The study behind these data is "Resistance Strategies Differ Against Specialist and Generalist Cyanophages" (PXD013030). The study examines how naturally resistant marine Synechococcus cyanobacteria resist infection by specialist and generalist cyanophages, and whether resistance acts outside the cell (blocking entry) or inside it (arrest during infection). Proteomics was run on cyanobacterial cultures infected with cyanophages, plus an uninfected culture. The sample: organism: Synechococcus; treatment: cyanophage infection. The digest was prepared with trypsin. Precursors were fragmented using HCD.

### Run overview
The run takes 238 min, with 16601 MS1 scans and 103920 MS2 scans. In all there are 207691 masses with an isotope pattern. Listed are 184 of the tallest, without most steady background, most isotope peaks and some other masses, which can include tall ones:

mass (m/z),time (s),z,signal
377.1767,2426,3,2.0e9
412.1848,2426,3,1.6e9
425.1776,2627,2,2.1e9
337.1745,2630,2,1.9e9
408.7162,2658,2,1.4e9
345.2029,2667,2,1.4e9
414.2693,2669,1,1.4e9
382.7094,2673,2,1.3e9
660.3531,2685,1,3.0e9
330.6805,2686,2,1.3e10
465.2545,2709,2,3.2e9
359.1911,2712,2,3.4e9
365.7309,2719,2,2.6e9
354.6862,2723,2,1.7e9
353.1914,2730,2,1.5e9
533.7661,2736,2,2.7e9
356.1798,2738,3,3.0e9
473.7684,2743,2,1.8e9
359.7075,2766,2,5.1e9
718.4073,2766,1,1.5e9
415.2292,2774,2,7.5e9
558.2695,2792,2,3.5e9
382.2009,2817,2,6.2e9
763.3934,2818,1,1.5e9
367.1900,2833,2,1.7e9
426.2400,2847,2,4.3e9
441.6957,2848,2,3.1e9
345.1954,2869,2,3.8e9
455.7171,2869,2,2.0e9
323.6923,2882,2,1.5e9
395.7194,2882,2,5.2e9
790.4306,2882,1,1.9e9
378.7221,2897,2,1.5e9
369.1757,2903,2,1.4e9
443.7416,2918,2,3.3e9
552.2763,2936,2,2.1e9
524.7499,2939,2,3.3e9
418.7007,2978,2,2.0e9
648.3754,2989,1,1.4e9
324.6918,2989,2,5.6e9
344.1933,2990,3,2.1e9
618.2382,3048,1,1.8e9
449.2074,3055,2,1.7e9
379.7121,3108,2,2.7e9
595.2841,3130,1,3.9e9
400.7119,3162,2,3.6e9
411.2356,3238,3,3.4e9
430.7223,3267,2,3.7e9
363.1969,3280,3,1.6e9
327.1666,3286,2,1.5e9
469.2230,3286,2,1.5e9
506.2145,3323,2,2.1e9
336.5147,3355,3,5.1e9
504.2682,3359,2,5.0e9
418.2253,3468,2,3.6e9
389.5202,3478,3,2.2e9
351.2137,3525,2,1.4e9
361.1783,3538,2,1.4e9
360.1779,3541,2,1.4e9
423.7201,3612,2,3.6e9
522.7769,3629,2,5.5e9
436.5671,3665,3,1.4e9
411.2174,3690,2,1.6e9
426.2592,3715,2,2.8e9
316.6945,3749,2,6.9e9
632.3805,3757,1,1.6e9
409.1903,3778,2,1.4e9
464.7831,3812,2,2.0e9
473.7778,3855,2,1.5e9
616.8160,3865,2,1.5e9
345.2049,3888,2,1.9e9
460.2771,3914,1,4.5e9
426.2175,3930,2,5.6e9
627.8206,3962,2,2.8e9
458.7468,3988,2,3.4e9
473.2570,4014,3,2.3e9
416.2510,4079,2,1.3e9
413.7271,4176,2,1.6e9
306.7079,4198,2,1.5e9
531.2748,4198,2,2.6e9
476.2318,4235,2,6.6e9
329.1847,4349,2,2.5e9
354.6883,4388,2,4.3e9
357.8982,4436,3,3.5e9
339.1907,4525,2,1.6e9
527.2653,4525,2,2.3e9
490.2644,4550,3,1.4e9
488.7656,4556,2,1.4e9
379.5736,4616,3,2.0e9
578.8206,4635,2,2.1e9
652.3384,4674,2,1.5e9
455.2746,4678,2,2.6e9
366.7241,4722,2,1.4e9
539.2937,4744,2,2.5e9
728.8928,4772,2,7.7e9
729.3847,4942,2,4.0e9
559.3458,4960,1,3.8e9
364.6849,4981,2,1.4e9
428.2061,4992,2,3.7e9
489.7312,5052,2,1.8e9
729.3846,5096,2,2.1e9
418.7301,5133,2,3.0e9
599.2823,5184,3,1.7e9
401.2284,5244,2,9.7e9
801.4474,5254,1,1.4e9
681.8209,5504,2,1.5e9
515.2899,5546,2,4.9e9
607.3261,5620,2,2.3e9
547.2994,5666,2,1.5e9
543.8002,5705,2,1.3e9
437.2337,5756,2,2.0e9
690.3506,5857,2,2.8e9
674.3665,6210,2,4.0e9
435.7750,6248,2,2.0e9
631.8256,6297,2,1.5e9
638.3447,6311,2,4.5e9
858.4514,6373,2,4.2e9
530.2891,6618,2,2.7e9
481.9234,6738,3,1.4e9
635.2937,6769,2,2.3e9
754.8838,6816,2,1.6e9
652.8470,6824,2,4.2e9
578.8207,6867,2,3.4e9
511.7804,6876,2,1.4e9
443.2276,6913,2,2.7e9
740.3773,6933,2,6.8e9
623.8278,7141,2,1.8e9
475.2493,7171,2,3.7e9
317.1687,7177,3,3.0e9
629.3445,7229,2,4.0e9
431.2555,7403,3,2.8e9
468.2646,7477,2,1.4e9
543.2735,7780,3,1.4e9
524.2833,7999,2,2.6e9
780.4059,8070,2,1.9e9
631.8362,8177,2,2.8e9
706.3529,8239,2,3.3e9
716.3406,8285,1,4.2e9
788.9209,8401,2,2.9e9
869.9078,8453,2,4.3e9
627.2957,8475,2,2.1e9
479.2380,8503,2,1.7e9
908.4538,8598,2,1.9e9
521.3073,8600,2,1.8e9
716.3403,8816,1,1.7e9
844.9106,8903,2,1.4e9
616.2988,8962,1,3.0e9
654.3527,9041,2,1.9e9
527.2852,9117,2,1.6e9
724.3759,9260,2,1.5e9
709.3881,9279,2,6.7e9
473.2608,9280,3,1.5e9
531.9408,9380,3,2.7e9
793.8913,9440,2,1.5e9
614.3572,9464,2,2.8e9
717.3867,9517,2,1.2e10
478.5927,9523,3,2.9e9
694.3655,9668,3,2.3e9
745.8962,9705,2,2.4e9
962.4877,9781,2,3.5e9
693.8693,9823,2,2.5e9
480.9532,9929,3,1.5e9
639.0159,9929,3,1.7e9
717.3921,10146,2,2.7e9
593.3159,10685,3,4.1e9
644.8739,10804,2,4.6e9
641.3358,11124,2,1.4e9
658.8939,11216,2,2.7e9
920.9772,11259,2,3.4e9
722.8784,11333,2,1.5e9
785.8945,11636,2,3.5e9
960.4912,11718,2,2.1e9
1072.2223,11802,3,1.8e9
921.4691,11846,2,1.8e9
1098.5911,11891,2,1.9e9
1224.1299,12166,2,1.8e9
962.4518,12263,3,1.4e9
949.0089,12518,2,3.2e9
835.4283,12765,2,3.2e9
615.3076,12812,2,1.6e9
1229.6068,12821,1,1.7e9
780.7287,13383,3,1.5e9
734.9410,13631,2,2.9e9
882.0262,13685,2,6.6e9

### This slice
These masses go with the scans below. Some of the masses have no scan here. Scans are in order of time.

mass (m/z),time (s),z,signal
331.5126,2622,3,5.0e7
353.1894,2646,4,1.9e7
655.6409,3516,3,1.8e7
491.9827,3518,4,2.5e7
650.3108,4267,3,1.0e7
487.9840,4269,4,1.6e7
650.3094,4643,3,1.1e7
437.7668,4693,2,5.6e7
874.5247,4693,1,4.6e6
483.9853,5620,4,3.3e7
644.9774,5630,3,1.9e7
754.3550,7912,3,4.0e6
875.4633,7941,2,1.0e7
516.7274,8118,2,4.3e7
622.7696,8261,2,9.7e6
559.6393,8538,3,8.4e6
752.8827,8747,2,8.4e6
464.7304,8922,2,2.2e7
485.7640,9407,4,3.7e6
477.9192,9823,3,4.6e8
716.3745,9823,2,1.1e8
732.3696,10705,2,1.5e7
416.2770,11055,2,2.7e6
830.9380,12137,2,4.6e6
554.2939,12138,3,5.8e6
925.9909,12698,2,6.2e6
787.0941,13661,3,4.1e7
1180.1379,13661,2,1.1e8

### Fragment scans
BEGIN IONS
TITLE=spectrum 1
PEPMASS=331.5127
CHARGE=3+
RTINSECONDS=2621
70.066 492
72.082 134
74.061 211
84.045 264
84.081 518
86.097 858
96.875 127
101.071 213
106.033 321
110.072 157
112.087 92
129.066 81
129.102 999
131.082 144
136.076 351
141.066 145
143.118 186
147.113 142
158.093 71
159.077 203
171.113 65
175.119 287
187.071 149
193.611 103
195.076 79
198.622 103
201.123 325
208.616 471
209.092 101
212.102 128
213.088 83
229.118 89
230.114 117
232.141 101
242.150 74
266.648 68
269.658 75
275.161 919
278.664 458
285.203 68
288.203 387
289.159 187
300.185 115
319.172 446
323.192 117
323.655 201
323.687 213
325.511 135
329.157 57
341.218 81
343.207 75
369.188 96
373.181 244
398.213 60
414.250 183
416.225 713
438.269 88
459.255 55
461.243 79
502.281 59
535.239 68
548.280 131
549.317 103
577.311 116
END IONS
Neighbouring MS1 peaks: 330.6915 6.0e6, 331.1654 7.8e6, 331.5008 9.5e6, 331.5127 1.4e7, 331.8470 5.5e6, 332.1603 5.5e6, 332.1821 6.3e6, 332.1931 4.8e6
Assignment: RKEYPSGR
Reliability: 0.90
Marked peaks:
175.119  y1
232.141  y2
319.172  y3
416.225  y4
208.616  y4(2+)
285.203  b2
414.250  b3
577.311  b4
289.159  b4(2+)
158.093  y1-NH3
398.213  y4-H2O
198.622  b3-H2O(2+)
549.317  a4
325.511  precursor-H2O(3+)
70.066  Imm-P
84.045  Imm-E-H2O
84.081  Imm-K-NH3
112.087  Imm-R-NH3
136.076  Imm-Y

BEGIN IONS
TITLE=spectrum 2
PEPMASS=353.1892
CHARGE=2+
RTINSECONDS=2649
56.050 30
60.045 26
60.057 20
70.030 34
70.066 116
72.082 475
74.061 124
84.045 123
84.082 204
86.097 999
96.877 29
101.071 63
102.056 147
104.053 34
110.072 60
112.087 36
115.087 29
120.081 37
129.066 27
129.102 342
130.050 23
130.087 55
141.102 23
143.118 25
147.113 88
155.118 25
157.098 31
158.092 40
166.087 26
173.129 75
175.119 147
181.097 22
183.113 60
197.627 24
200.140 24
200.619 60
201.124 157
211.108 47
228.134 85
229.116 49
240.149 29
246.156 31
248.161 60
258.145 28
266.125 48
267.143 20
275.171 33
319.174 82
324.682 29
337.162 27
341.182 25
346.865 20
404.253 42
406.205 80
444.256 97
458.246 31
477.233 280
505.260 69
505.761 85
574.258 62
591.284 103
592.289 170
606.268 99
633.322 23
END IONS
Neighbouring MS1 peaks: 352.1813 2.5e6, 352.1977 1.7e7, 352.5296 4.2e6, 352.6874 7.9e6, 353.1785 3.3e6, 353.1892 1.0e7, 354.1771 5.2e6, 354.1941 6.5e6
Assignment: LNASGSR with an M+1 precursor
Reliability: 0.85
Marked peaks:
175.119  y1
319.174  y3
406.205  y4
591.284  y6
228.134  b2
158.092  y1-NH3
574.258  y6-NH3
211.108  b2-NH3
200.140  a2
60.045  Imm-S
86.097  Imm-L/I
112.087  Imm-R-NH3
592.289  y6 isotope

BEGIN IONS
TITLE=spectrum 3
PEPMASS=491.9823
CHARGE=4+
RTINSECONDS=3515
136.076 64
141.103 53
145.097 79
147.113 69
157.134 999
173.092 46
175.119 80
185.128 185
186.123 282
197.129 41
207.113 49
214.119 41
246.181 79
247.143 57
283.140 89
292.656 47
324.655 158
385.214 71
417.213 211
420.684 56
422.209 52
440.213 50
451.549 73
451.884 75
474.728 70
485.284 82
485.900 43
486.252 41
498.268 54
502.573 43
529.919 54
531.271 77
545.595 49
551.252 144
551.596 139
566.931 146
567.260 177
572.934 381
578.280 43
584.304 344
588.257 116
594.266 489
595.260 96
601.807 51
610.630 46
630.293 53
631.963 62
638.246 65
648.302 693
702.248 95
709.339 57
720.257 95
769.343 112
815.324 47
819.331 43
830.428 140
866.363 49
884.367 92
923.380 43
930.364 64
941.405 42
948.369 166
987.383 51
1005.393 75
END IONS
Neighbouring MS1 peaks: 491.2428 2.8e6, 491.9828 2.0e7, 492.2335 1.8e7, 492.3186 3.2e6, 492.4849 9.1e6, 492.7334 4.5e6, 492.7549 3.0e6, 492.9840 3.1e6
Assignment: AIEM[+15.9949]GRDDLDGKPEQM[+15.9949]K
Reliability: 0.99
Marked peaks:
147.113  y1
422.209  y3
551.252  y4
648.302  y5
324.655  y5(2+)
417.213  y7(2+)
474.728  y8(2+)
531.271  y9(2+)
594.266  y15(3+)
631.963  y16(3+)
185.128  b2
595.260  b11(2+)
584.304  y5-CH4SO
630.293  y5-H2O
292.656  y5-CH4SO(2+)
385.214  y7-CH4SO(2+)
157.134  a2
186.123  int GK

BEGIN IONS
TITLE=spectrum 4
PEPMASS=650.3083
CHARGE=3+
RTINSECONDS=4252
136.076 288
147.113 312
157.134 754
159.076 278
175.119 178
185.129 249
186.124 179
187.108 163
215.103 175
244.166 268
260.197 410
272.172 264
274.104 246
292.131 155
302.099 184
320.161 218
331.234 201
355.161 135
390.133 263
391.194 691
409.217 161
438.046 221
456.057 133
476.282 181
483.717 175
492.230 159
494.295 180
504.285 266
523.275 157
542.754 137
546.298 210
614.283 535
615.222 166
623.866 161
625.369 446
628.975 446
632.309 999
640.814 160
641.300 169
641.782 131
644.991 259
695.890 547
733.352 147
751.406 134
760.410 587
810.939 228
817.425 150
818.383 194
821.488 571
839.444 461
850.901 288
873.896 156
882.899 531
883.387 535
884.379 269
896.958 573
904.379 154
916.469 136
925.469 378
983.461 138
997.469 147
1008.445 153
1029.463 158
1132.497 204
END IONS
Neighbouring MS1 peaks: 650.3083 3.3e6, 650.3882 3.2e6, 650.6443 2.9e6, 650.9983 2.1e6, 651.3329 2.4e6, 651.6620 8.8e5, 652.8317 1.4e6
Relative to scan 3, this peptide measures about 16.00 Da lighter. The peaks in common include scan 3's b2 and y1. Shifted by that mass, divided by the ion's charge: scan 3's y5 to 632.309, y7(2+) to 409.217, y9(2+) to 523.275.
Assignment: AIEM[+15.9949]GRDDLDGKPEQMK
Reliability: 0.90
Marked peaks:
147.113  y1
632.309  y5
760.410  y6
817.425  y7
409.217  y7(2+)
523.275  y9(2+)
818.383  y14(2+)
882.899  y15(2+)
185.129  b2
904.379  b8
1132.497  b10
850.901  y15-CH4SO(2+)
873.896  y15-H2O(2+)
157.134  a2
628.975  precursor-CH4SO(3+)
355.161  int PEQ

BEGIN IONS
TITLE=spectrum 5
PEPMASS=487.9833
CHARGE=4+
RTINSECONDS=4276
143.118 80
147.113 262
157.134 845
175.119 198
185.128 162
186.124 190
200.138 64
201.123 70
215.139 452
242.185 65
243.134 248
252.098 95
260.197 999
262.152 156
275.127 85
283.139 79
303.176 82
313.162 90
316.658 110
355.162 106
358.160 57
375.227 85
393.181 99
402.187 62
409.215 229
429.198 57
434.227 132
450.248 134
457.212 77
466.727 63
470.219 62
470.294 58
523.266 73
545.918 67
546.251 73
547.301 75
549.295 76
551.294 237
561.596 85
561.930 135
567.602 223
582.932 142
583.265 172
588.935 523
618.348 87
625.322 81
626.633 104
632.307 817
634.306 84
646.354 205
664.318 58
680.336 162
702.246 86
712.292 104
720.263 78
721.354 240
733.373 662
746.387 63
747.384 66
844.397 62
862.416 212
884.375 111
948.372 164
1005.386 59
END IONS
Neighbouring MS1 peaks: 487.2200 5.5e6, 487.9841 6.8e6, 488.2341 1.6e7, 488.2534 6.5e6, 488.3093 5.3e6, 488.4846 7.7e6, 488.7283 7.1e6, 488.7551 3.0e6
The same neutral mass as scan 4, in a different charge state and at about the same time. The peaks in common include that scan's b2, y1, y5, y7(2+) and y9(2+).
Assignment: AIEM[+15.9949]GRDDLDGKPEQMK
Reliability: 0.99
Marked peaks:
147.113  y1
632.307  y5
316.658  y5(2+)
409.215  y7(2+)
466.727  y8(2+)
523.266  y9(2+)
545.918  y14(3+)
588.935  y15(3+)
626.633  y16(3+)
185.128  b2
157.134  a2
355.162  int PEQ
546.251  y14(3+) isotope

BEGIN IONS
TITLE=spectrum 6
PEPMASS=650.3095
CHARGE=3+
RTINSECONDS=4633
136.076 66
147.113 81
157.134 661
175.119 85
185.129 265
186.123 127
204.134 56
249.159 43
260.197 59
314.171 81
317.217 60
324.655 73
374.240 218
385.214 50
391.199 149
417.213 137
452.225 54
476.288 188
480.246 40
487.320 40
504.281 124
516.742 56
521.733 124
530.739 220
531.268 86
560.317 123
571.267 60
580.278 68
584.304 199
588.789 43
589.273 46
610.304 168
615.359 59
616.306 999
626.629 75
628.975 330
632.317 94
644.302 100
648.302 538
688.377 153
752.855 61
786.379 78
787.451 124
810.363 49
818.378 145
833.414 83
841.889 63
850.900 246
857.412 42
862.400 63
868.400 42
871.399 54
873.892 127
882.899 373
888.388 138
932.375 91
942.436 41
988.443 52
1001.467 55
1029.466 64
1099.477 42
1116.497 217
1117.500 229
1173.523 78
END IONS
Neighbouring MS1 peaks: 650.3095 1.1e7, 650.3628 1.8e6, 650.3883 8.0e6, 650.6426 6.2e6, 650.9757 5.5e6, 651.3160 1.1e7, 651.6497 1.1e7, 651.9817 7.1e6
The same neutral mass as scan 5, at another charge, but 6 min later. A modification may sit on another residue here, which would move the fragments between the two sites. Shared peaks include that scan's b2, y1 and y16(3+).
Assignment: AIEMGRDDLDGKPEQM[+15.9949]K
Reliability: 0.99
Marked peaks:
147.113  y1
648.302  y5
324.655  y5(2+)
833.414  y7
417.213  y7(2+)
531.268  y9(2+)
752.855  y13(2+)
818.378  y14(2+)
882.899  y15(2+)
626.629  y16(3+)
185.129  b2
314.171  b3
888.388  b8
1001.467  b9
1116.497  b10
1173.523  b11
584.304  y5-CH4SO
385.214  y7-CH4SO(2+)
786.379  y14-CH4SO(2+)
850.900  y15-CH4SO(2+)
873.892  y15-H2O(2+)
1099.477  b10-NH3
157.134  a2
628.975  precursor-CH4SO(3+)
644.302  precursor-H2O(3+)
1117.500  b10 isotope

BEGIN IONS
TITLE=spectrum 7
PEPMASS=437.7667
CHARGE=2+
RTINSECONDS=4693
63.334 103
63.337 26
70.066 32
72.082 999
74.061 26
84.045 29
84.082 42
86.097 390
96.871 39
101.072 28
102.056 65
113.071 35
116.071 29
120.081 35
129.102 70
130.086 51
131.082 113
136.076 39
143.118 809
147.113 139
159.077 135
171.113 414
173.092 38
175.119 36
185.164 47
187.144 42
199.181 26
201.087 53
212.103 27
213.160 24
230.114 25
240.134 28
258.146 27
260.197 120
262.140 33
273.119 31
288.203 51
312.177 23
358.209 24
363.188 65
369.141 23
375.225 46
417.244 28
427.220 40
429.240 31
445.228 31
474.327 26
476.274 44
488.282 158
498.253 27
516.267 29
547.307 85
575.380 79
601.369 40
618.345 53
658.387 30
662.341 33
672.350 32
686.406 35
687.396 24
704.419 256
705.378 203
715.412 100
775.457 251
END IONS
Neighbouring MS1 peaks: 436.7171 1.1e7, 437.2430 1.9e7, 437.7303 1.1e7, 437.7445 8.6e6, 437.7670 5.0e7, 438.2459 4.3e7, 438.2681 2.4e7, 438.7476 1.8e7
Assignment: VAETTLIK
Reliability: 0.99
Marked peaks:
147.113  y1
260.197  y2
474.327  y4
575.380  y5
704.419  y6
775.457  y7
171.113  b2
129.102  y1-H2O
130.086  y1-NH3
686.406  y6-H2O
687.396  y6-NH3
143.118  a2
173.092  int AE-CO
201.087  int AE
445.228  int ETTL
72.082  Imm-V
74.061  Imm-T
84.045  Imm-E-H2O
84.082  Imm-K-NH3
86.097  Imm-L/I
102.056  Imm-E
Likely interfering peptide: GLSAAITDK, 2+, precursor 438.25. Ions: b3 258.146, y2 262.140, y3 363.188, y4 476.274, y5 547.307, y6 618.345, y7 705.378

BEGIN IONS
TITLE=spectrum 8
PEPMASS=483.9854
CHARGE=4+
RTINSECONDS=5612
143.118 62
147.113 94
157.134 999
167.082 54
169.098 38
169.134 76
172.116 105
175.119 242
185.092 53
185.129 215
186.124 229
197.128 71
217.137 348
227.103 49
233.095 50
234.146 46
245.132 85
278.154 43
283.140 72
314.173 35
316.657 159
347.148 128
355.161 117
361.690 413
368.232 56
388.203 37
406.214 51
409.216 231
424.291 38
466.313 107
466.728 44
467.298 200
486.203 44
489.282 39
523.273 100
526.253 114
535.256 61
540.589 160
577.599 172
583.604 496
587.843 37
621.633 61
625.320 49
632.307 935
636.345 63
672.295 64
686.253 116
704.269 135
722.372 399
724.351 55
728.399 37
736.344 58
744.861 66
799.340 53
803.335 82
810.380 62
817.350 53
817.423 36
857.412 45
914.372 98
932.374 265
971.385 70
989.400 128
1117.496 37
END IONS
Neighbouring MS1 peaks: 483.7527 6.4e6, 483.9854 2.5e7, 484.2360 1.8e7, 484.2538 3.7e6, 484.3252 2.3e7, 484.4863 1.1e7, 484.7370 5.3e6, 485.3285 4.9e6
Against scan 4, the neutral mass is about 15.99 Da lighter. Shared peaks include that scan's b2, y1, y5, y7, y7(2+) and y9(2+). Moved by the same mass, divided by the ion's charge: that scan's y14(2+) to 810.380.
Assignment: AIEMGRDDLDGKPEQMK
Reliability: 0.99
Marked peaks:
147.113  y1
278.154  y2
406.214  y3
535.256  y4
632.307  y5
316.657  y5(2+)
817.423  y7
409.216  y7(2+)
466.728  y8(2+)
523.273  y9(2+)
744.861  y13(2+)
810.380  y14(2+)
540.589  y14(3+)
583.604  y15(3+)
185.129  b2
314.173  b3
388.203  y3-H2O
736.344  y13-NH3(2+)
157.134  a2
186.124  int GK
227.103  int PE
355.161  int PEQ
486.203  int PEQM

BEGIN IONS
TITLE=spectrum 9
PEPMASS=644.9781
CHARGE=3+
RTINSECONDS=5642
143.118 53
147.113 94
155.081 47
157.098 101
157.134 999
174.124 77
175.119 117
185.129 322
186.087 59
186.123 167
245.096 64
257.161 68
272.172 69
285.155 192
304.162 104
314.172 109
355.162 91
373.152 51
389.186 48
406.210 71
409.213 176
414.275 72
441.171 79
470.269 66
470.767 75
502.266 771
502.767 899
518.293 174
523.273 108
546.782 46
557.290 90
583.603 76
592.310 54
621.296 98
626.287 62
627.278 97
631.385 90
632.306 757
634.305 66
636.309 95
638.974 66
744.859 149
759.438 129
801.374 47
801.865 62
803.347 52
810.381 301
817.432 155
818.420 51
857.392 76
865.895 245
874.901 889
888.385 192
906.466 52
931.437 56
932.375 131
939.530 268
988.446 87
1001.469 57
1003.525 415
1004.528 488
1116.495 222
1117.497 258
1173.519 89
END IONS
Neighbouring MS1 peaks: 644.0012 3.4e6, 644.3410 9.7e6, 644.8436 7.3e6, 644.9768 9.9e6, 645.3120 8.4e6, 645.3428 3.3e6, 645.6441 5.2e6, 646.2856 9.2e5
The same neutral mass as scan 8, at another charge and at about the same time. Recurring here: scan 8's y3, y5, y7, y7(2+), y9(2+), y13(2+), y14(2+) and y15(3+).
Assignment: AIEMGRDDLDGKPEQMK
Reliability: 0.99
Marked peaks:
147.113  y1
406.210  y3
632.306  y5
817.432  y7
409.213  y7(2+)
523.273  y9(2+)
744.859  y13(2+)
810.381  y14(2+)
874.901  y15(2+)
583.603  y15(3+)
931.437  y16(2+)
621.296  y16(3+)
185.129  b2
314.172  b3
888.385  b8
1001.469  b9
1116.495  b10
1173.519  b11
389.186  y3-NH3
801.374  y14-H2O(2+)
801.865  y14-NH3(2+)
865.895  y15-H2O(2+)
157.134  a2
638.974  precursor-H2O(3+)
186.123  int GK
355.162  int PEQ
1117.497  b10 isotope

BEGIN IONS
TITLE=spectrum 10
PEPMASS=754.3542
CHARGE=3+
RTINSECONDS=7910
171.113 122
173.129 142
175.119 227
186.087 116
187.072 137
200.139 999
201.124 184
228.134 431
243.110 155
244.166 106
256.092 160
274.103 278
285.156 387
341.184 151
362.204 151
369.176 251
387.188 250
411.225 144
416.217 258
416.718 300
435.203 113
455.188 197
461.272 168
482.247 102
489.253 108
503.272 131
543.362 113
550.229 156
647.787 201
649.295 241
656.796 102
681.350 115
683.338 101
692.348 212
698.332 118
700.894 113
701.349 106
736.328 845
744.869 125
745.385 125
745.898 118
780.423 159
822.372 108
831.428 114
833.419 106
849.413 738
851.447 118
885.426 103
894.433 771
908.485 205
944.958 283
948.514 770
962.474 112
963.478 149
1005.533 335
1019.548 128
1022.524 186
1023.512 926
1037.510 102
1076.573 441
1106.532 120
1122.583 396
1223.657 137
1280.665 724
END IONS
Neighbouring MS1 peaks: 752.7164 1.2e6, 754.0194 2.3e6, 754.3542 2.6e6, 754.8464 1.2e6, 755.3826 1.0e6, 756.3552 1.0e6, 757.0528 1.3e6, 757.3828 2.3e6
Assignment: EGGQTPSRPDADTVLSVDEMR with an M+1 precursor
Reliability: 0.99
Marked peaks:
175.119  y1
435.203  y3
550.229  y4
649.295  y5
736.328  y6
849.413  y7
894.433  y16(2+)
944.958  y17(2+)
187.072  b2
656.796  b13(2+)
885.426  y16-H2O(2+)
455.188  b5-H2O
647.787  b13-H2O(2+)
243.110  int GGQ
387.188  int ADTV

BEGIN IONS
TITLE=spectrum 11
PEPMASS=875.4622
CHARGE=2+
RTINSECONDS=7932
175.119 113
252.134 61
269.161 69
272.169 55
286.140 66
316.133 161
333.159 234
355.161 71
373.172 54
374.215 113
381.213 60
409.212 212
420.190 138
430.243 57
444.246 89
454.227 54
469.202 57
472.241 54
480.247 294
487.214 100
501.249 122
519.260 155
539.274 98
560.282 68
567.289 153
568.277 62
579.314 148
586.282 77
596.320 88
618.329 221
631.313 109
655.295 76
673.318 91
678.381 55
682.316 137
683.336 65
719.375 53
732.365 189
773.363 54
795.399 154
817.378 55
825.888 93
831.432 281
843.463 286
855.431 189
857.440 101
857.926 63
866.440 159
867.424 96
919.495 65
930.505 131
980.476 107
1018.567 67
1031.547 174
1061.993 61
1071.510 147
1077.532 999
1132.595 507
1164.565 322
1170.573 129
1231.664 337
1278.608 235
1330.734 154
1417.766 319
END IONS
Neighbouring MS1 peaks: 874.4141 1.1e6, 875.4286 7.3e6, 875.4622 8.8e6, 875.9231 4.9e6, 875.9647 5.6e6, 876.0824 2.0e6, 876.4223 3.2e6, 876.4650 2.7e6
Assignment: [+57.0215]-M[+15.9949]KSVVTTVVTAADAAGR
Reliability: 0.50
Other contenders: M[+15.9949]K[+57.0215]SVVTTVVTAADAAGR (0.20)
Marked peaks (best match):
175.119  y1
374.215  y4
560.282  y6
631.313  y7
732.365  y8
831.432  y9
930.505  y10
1031.547  y11
1132.595  y12
1231.664  y13
1330.734  y14
1417.766  y15
333.159  b2
420.190  b3
519.260  b4
618.329  b5
719.375  b6
919.495  b8
1018.567  b9
269.161  b2-CH4SO
316.133  b2-NH3
501.249  b4-H2O
843.463  precursor-CH4SO(2+)

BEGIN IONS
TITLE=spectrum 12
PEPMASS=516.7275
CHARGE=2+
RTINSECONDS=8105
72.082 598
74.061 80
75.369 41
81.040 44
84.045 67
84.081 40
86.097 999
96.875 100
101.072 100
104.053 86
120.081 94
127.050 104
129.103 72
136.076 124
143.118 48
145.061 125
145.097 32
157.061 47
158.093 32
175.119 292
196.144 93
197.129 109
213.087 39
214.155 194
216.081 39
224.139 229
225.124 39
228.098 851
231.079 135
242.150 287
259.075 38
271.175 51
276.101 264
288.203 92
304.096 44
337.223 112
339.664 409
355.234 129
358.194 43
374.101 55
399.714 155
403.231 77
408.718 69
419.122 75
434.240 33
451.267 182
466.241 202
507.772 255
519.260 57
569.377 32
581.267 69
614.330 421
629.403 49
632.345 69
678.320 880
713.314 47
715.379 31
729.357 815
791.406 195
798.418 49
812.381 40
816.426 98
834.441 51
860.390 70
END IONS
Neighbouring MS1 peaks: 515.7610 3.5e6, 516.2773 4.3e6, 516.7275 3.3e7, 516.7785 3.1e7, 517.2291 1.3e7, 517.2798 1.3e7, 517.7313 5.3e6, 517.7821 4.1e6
Assignment: [+57.0215]-DMDYYLR
Reliability: 0.75
Other contenders: D[+57.0215]MDYYLR (0.10)
Marked peaks (best match):
175.119  y1
288.203  y2
451.267  y3
614.330  y4
729.357  y5
860.390  y6
304.096  b2
419.122  b3
158.093  y1-NH3
271.175  y2-NH3
434.240  y3-NH3
145.061  a1
276.101  a2
86.097  Imm-L/I
104.053  Imm-M
136.076  Imm-Y

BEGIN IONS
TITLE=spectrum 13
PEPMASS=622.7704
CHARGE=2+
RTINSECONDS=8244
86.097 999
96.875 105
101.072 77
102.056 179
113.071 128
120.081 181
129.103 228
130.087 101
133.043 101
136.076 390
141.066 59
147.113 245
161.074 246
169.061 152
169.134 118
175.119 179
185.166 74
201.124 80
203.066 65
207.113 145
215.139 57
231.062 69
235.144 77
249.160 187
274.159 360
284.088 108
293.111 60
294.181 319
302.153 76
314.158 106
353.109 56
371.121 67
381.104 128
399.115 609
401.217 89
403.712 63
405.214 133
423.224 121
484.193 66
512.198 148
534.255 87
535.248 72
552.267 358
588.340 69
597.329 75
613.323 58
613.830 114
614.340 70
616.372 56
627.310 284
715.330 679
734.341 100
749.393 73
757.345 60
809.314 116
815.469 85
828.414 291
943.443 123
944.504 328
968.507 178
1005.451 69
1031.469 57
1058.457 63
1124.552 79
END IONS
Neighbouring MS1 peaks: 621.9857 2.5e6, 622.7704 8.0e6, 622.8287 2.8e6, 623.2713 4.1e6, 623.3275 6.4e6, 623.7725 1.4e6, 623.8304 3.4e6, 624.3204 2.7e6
Assignment: EGN[+0.9840]DLYEEFK
Reliability: 0.99
Marked peaks:
147.113  y1
294.181  y2
423.224  y3
552.267  y4
715.330  y5
828.414  y6
943.443  y7
129.103  y1-H2O
130.087  y1-NH3
405.214  y3-H2O
534.255  y4-H2O
169.061  b2-H2O
284.088  b3-H2O
399.115  b4-H2O
512.198  b5-H2O
102.056  a1
203.066  int N[+0.9840]D-CO
231.062  int N[+0.9840]D
293.111  int YE
86.097  Imm-L/I
120.081  Imm-F
136.076  Imm-Y

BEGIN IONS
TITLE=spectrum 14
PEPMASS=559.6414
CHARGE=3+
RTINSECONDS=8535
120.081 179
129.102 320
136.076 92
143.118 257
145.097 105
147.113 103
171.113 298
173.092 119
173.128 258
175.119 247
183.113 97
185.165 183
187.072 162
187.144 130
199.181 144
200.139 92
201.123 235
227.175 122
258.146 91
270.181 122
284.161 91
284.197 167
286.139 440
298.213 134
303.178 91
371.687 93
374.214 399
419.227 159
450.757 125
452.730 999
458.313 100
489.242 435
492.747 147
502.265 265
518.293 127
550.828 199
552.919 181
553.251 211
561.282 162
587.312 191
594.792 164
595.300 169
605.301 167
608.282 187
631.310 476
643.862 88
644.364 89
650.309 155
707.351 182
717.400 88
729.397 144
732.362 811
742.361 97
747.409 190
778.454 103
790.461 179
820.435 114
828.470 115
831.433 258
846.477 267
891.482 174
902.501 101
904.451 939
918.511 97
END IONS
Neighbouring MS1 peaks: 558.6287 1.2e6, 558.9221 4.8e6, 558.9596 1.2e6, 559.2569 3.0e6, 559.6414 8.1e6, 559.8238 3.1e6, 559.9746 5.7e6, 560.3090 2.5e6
Assignment: MKSVVTTVVTAADAAGR
Reliability: 0.99
Marked peaks:
175.119  y1
303.178  y3
374.214  y4
489.242  y5
631.310  y7
732.362  y8
831.433  y9
747.409  b7
846.477  b8
729.397  b7-H2O
828.470  b8-H2O

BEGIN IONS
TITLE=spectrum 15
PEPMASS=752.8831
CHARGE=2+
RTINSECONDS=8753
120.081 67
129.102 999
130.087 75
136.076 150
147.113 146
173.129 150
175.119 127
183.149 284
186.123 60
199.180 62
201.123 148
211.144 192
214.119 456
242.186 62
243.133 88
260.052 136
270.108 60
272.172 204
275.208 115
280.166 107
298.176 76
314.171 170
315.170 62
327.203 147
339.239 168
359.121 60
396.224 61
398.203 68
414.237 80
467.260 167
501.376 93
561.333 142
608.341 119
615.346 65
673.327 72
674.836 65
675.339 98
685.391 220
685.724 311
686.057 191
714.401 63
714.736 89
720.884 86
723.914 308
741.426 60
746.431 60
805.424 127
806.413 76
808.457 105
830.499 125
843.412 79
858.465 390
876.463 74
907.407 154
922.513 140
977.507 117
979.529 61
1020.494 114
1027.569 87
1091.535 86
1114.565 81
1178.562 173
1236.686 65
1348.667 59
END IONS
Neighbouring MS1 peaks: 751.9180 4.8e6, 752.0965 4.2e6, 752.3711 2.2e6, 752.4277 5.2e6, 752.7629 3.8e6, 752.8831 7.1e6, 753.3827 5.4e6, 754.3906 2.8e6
Assignment: [+57.0215]-VGLSALTM[+15.9949]AEHFR
Reliability: 0.85
Marked peaks:
175.119  y1
907.407  y7
1020.494  y8
1091.535  y9
1178.562  y10
1348.667  y12
674.836  y12(2+)
214.119  b2
327.203  b3
414.237  b4
843.412  y7-CH4SO
1114.565  y10-CH4SO
396.224  b4-H2O
467.260  b5-H2O
129.102  a1
186.123  a2
720.884  precursor-CH4SO(2+)
120.081  Imm-F
675.339  y12(2+) isotope

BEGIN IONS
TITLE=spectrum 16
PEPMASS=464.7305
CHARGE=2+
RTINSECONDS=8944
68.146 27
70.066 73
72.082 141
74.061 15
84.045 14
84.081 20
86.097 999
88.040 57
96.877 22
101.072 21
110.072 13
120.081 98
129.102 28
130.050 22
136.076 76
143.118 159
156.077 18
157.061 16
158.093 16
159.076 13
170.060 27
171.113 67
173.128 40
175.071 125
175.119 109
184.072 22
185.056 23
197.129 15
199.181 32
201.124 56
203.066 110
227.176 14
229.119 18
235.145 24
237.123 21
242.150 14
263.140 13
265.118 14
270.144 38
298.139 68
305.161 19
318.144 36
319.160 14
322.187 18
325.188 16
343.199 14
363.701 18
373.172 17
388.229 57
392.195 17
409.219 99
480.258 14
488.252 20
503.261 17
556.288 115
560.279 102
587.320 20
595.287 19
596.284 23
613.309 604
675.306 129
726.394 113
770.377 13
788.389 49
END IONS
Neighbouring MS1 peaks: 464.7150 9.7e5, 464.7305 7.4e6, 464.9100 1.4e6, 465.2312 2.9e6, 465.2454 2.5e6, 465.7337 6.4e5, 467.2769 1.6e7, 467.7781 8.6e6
Assignment: DSLGFSFR
Reliability: 0.99
Marked peaks:
175.119  y1
322.187  y2
409.219  y3
556.288  y4
613.309  y5
726.394  y6
363.701  y6(2+)
203.066  b2
373.172  b4
158.093  y1-NH3
305.161  y2-NH3
392.195  y3-NH3
596.284  y5-NH3
185.056  b2-H2O
298.139  b3-H2O
88.040  a1
175.071  a2
143.118  int LG-CO
171.113  int LG
173.128  int SL-CO
201.124  int SL
86.097  Imm-L/I
120.081  Imm-F

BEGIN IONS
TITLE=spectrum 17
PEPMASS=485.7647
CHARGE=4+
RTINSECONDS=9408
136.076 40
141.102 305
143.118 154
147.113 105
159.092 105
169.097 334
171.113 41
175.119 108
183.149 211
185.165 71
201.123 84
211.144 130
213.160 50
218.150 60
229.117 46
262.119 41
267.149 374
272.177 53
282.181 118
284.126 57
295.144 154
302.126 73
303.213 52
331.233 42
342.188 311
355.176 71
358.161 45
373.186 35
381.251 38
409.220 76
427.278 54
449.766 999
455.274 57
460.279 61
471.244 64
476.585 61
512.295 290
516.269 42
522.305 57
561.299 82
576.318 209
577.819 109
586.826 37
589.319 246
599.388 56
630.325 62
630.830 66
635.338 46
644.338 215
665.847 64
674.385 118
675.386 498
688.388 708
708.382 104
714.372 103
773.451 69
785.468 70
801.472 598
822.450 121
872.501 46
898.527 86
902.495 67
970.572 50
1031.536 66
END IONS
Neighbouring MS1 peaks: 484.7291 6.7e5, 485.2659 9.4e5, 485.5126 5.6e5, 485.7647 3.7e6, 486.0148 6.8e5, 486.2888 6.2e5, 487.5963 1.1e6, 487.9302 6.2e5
Assignment: RGQLGPADLEEVLEEKR with an M+1 precursor
Reliability: 0.99
Marked peaks:
175.119  y1
303.213  y2
561.299  y4
674.385  y5
773.451  y6
902.495  y7
1031.536  y8
516.269  y8(2+)
630.325  y10(2+)
665.847  y11(2+)
714.372  y12(2+)
476.585  y12(3+)
342.188  b3
455.274  b4
512.295  b5
427.278  a4
630.830  y10(2+) isotope
675.386  y5 isotope

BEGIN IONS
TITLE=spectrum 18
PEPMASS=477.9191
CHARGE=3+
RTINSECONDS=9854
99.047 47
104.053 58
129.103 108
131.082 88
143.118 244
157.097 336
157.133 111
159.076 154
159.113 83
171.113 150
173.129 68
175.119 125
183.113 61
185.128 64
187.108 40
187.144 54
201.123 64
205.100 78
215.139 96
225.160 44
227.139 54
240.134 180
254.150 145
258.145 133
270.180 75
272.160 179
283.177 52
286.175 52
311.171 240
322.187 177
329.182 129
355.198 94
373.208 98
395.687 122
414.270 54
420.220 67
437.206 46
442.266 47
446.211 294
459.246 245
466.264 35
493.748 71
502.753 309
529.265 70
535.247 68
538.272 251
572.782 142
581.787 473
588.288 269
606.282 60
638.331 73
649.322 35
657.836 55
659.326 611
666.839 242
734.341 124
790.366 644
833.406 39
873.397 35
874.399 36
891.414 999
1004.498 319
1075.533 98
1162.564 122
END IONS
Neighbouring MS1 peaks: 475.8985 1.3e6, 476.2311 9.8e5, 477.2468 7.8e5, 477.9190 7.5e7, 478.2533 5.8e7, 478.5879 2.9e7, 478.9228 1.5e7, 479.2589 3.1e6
Assignment: VGLSALTMAEHFR
Reliability: 0.99
Marked peaks:
175.119  y1
322.187  y2
459.246  y3
588.288  y4
659.326  y5
790.366  y6
395.687  y6(2+)
891.414  y7
446.211  y7(2+)
1004.498  y8
502.753  y8(2+)
1075.533  y9
538.272  y9(2+)
1162.564  y10
581.787  y10(2+)
638.331  y11(2+)
666.839  y12(2+)
157.097  b2
270.180  b3
873.397  y7-H2O
437.206  y7-H2O(2+)
493.748  y8-H2O(2+)
529.265  y9-H2O(2+)
572.782  y10-H2O(2+)
657.836  y12-H2O(2+)
129.103  a2
131.082  int SA-CO
143.118  int GL-CO
157.133  int AL-CO
159.076  int SA
171.113  int GL
173.129  int LS-CO
183.113  int LS-H2O
185.128  int AL
187.144  int LT-CO
201.123  int LS
215.139  int LT
240.134  int GLS-H2O
254.150  int LSA-H2O
258.145  int GLS
272.160  int LSA
286.175  int ALT
329.182  int GLSA
373.208  int SALT
104.053  Imm-M
874.399  y7-H2O isotope
Likely interfering peptide: SVITTVVGAADSASR, 3+, precursor 478.59. Ions: b2 187.108, y4 420.220, y5 535.247, y6 606.282, y8 734.341, y9 833.406

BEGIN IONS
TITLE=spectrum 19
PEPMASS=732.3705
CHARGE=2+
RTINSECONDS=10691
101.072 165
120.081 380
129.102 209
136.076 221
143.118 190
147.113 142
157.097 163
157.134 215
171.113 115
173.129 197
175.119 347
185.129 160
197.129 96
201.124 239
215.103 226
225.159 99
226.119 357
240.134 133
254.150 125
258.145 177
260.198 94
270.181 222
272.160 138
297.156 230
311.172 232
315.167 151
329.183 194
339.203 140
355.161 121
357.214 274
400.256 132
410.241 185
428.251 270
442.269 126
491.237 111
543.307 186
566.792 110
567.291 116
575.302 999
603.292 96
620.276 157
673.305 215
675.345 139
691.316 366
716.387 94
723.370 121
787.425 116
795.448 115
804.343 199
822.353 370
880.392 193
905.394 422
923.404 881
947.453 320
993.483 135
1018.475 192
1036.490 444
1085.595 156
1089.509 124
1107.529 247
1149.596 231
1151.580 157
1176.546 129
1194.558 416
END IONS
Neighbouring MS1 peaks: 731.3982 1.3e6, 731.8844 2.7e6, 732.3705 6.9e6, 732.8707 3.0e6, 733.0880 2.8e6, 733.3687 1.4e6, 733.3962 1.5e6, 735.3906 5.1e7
Compared with scan 18, this peptide measures about 31.99 Da heavier. Recurring here: scan 18's b2, b3 and y1. Moved by the same mass: scan 18's y6 to 822.353, y7 to 923.404, y8 to 1036.490, y9 to 1107.529, y10 to 1194.558.
Assignment: VGLSALTM[+15.9949]AEH[+15.9949]FR
Reliability: 0.70
Marked peaks:
175.119  y1
822.353  y6
923.404  y7
1036.490  y8
1107.529  y9
1194.558  y10
157.097  b2
270.181  b3
357.214  b4
428.251  b5
804.343  y6-H2O
905.394  y7-H2O
1018.475  y8-H2O
1089.509  y9-H2O
1176.546  y10-H2O
339.203  b4-H2O
410.241  b5-H2O
129.102  a2
400.256  a5
723.370  precursor-H2O(2+)
143.118  int GL-CO
157.134  int AL-CO
171.113  int GL
173.129  int LS-CO
185.129  int AL
201.124  int LS
240.134  int GLS-H2O
254.150  int LSA-H2O
258.145  int GLS
272.160  int LSA
329.183  int GLSA
120.081  Imm-F

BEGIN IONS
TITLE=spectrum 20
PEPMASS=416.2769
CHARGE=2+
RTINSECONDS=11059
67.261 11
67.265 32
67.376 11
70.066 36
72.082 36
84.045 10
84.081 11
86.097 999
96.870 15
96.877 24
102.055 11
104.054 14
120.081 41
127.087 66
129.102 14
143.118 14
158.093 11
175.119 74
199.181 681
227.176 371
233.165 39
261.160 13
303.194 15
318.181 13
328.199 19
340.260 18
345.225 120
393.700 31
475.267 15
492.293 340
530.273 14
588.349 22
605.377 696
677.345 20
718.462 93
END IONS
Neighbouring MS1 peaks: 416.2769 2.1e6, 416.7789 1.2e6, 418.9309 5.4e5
Assignment: IILFLGR
Reliability: 0.85
Other contenders: ILLFLGR (0.10)
Marked peaks (best match):
175.119  y1
345.225  y3
492.293  y4
605.377  y5
303.194  y5(2+)
718.462  y6
227.176  b2
340.260  b3
158.093  y1-NH3
328.199  y3-NH3
475.267  y4-NH3
588.349  y5-NH3
199.181  a2
233.165  int LF-CO
261.160  int LF
318.181  int FLG
86.097  Imm-L/I
120.081  Imm-F

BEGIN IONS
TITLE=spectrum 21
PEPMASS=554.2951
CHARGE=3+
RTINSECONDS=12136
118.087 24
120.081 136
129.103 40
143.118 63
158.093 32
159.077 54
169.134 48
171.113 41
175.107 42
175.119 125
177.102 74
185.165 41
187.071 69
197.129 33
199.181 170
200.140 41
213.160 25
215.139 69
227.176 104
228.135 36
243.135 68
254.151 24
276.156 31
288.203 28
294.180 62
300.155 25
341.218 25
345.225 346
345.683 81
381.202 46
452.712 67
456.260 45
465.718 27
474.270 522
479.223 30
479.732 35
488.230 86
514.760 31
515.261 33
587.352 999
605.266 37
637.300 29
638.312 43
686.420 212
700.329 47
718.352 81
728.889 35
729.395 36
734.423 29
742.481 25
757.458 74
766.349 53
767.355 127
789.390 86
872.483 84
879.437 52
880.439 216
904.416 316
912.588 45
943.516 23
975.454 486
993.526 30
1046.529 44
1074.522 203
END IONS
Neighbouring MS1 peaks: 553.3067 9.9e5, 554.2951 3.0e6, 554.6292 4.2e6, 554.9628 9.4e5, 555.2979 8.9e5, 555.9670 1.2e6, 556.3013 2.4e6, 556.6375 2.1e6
Assignment: GFDRELADAVLEGLR
Reliability: 0.99
Marked peaks:
175.119  y1
288.203  y2
345.225  y3
474.270  y4
587.352  y5
294.180  y5(2+)
686.420  y6
757.458  y7
872.483  y8
943.516  y9
728.889  y13(2+)
605.266  b5
718.352  b6
789.390  b7
904.416  b8
452.712  b8(2+)
975.454  b9
488.230  b9(2+)
1074.522  b10
158.093  y1-NH3
456.260  y4-H2O
479.223  b9-H2O(2+)
177.102  a2
1046.529  a10
143.118  int AV-CO
159.077  int AD-CO
171.113  int AV
185.165  int VL-CO
187.071  int AD
213.160  int VL
215.139  int EL-CO
243.135  int EL
300.155  int LAD
120.081  Imm-F
729.395  y13(2+) isotope

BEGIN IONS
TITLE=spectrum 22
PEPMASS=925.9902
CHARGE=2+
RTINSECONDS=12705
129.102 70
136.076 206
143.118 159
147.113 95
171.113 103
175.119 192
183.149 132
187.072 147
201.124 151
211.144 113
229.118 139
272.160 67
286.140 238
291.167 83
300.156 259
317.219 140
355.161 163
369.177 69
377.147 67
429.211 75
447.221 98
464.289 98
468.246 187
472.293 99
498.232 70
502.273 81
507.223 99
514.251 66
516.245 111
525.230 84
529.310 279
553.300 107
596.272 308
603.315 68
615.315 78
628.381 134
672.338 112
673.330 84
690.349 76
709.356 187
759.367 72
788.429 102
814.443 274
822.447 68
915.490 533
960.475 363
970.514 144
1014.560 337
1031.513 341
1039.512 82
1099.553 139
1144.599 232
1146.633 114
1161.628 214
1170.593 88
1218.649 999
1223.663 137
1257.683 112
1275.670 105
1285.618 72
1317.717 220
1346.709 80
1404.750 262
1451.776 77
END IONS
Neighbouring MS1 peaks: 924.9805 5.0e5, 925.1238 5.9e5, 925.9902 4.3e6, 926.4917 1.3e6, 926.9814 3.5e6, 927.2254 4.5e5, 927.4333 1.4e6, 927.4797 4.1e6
Assignment: EGLFSVGFVTGEVGPSLR
Reliability: 0.99
Marked peaks:
175.119  y1
472.293  y4
529.310  y5
628.381  y6
814.443  y8
915.490  y9
1014.560  y10
1161.628  y11
1218.649  y12
1317.717  y13
1404.750  y14
187.072  b2
300.156  b3
447.221  b4
690.349  b7
1144.599  y11-NH3
429.211  b4-H2O
516.245  b5-H2O
615.315  b6-H2O
672.338  b7-H2O
272.160  a3
143.118  int GL-CO
171.113  int GL
201.124  int VT
229.118  int EV
286.140  int GEV

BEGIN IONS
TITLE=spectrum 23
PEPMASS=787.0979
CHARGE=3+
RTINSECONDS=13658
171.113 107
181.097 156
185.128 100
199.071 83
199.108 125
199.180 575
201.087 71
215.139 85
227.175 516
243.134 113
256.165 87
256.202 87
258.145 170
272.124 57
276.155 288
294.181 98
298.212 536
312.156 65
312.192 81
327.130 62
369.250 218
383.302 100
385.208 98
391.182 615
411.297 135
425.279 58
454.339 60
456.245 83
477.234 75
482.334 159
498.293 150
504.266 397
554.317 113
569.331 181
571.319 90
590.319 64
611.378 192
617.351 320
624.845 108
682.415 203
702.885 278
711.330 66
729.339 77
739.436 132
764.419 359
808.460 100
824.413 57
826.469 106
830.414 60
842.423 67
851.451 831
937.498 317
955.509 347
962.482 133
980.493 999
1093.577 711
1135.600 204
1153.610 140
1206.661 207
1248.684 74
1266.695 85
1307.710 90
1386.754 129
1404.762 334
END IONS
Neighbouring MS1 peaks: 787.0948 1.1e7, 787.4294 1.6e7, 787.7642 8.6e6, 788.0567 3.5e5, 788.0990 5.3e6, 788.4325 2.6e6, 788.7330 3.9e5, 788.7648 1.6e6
Assignment: LIALAEAGSEPTLLESFLIDEK
Reliability: 0.99
Marked peaks:
276.155  y2
391.182  y3
504.266  y4
617.351  y5
764.419  y6
851.451  y7
980.493  y8
1093.577  y9
1206.661  y10
1307.710  y11
1404.762  y12
702.885  y12(2+)
227.175  b2
298.212  b3
411.297  b4
482.334  b5
611.378  b6
682.415  b7
739.436  b8
826.469  b9
955.509  b10
1153.610  b12
1266.695  b13
258.145  y2-H2O
962.482  y8-H2O
1386.754  y12-H2O
808.460  b9-H2O
937.498  b10-H2O
1135.600  b12-H2O
1248.684  b13-H2O
199.180  a2
383.302  a4
454.339  a5
171.113  int PT-CO
181.097  int PT-H2O
185.128  int IA
199.108  int PT
201.087  int AE
215.139  int TL
243.134  int LE
256.165  int ALA
272.124  int AEA
294.181  int PTL-H2O
312.192  int PTL
369.250  int IALA
385.208  int ALAE
425.279  int PTLL
477.234  int LESF
554.317  int PTLLE

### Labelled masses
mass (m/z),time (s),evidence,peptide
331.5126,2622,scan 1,RKEYPSGR
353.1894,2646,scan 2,LNASGSR with an M+1 precursor
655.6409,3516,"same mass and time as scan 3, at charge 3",AIEM[+15.9949]GRDDLDGKPEQM[+15.9949]K
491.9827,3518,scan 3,AIEM[+15.9949]GRDDLDGKPEQM[+15.9949]K
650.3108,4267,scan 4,AIEM[+15.9949]GRDDLDGKPEQMK
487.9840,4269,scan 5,AIEM[+15.9949]GRDDLDGKPEQMK
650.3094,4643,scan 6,AIEMGRDDLDGKPEQM[+15.9949]K
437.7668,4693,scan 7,VAETTLIK
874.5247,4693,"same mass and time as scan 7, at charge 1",VAETTLIK
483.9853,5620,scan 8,AIEMGRDDLDGKPEQMK
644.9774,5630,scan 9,AIEMGRDDLDGKPEQMK
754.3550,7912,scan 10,EGGQTPSRPDADTVLSVDEMR with an M+1 precursor
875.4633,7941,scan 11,[+57.0215]-M[+15.9949]KSVVTTVVTAADAAGR (uncertain)
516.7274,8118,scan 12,[+57.0215]-DMDYYLR (site uncertain)
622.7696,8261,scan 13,EGN[+0.9840]DLYEEFK
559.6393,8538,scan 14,MKSVVTTVVTAADAAGR
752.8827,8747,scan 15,[+57.0215]-VGLSALTM[+15.9949]AEHFR
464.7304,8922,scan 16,DSLGFSFR
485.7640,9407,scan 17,RGQLGPADLEEVLEEKR with an M+1 precursor
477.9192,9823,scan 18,VGLSALTMAEHFR
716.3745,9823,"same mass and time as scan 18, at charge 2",VGLSALTMAEHFR
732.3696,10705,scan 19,VGLSALTM[+15.9949]AEH[+15.9949]FR (uncertain)
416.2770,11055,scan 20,IILFLGR
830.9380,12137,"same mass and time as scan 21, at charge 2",GFDRELADAVLEGLR
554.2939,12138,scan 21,GFDRELADAVLEGLR
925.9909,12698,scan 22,EGLFSVGFVTGEVGPSLR
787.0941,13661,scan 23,LIALAEAGSEPTLLESFLIDEK
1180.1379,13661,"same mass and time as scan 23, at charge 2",LIALAEAGSEPTLLESFLIDEK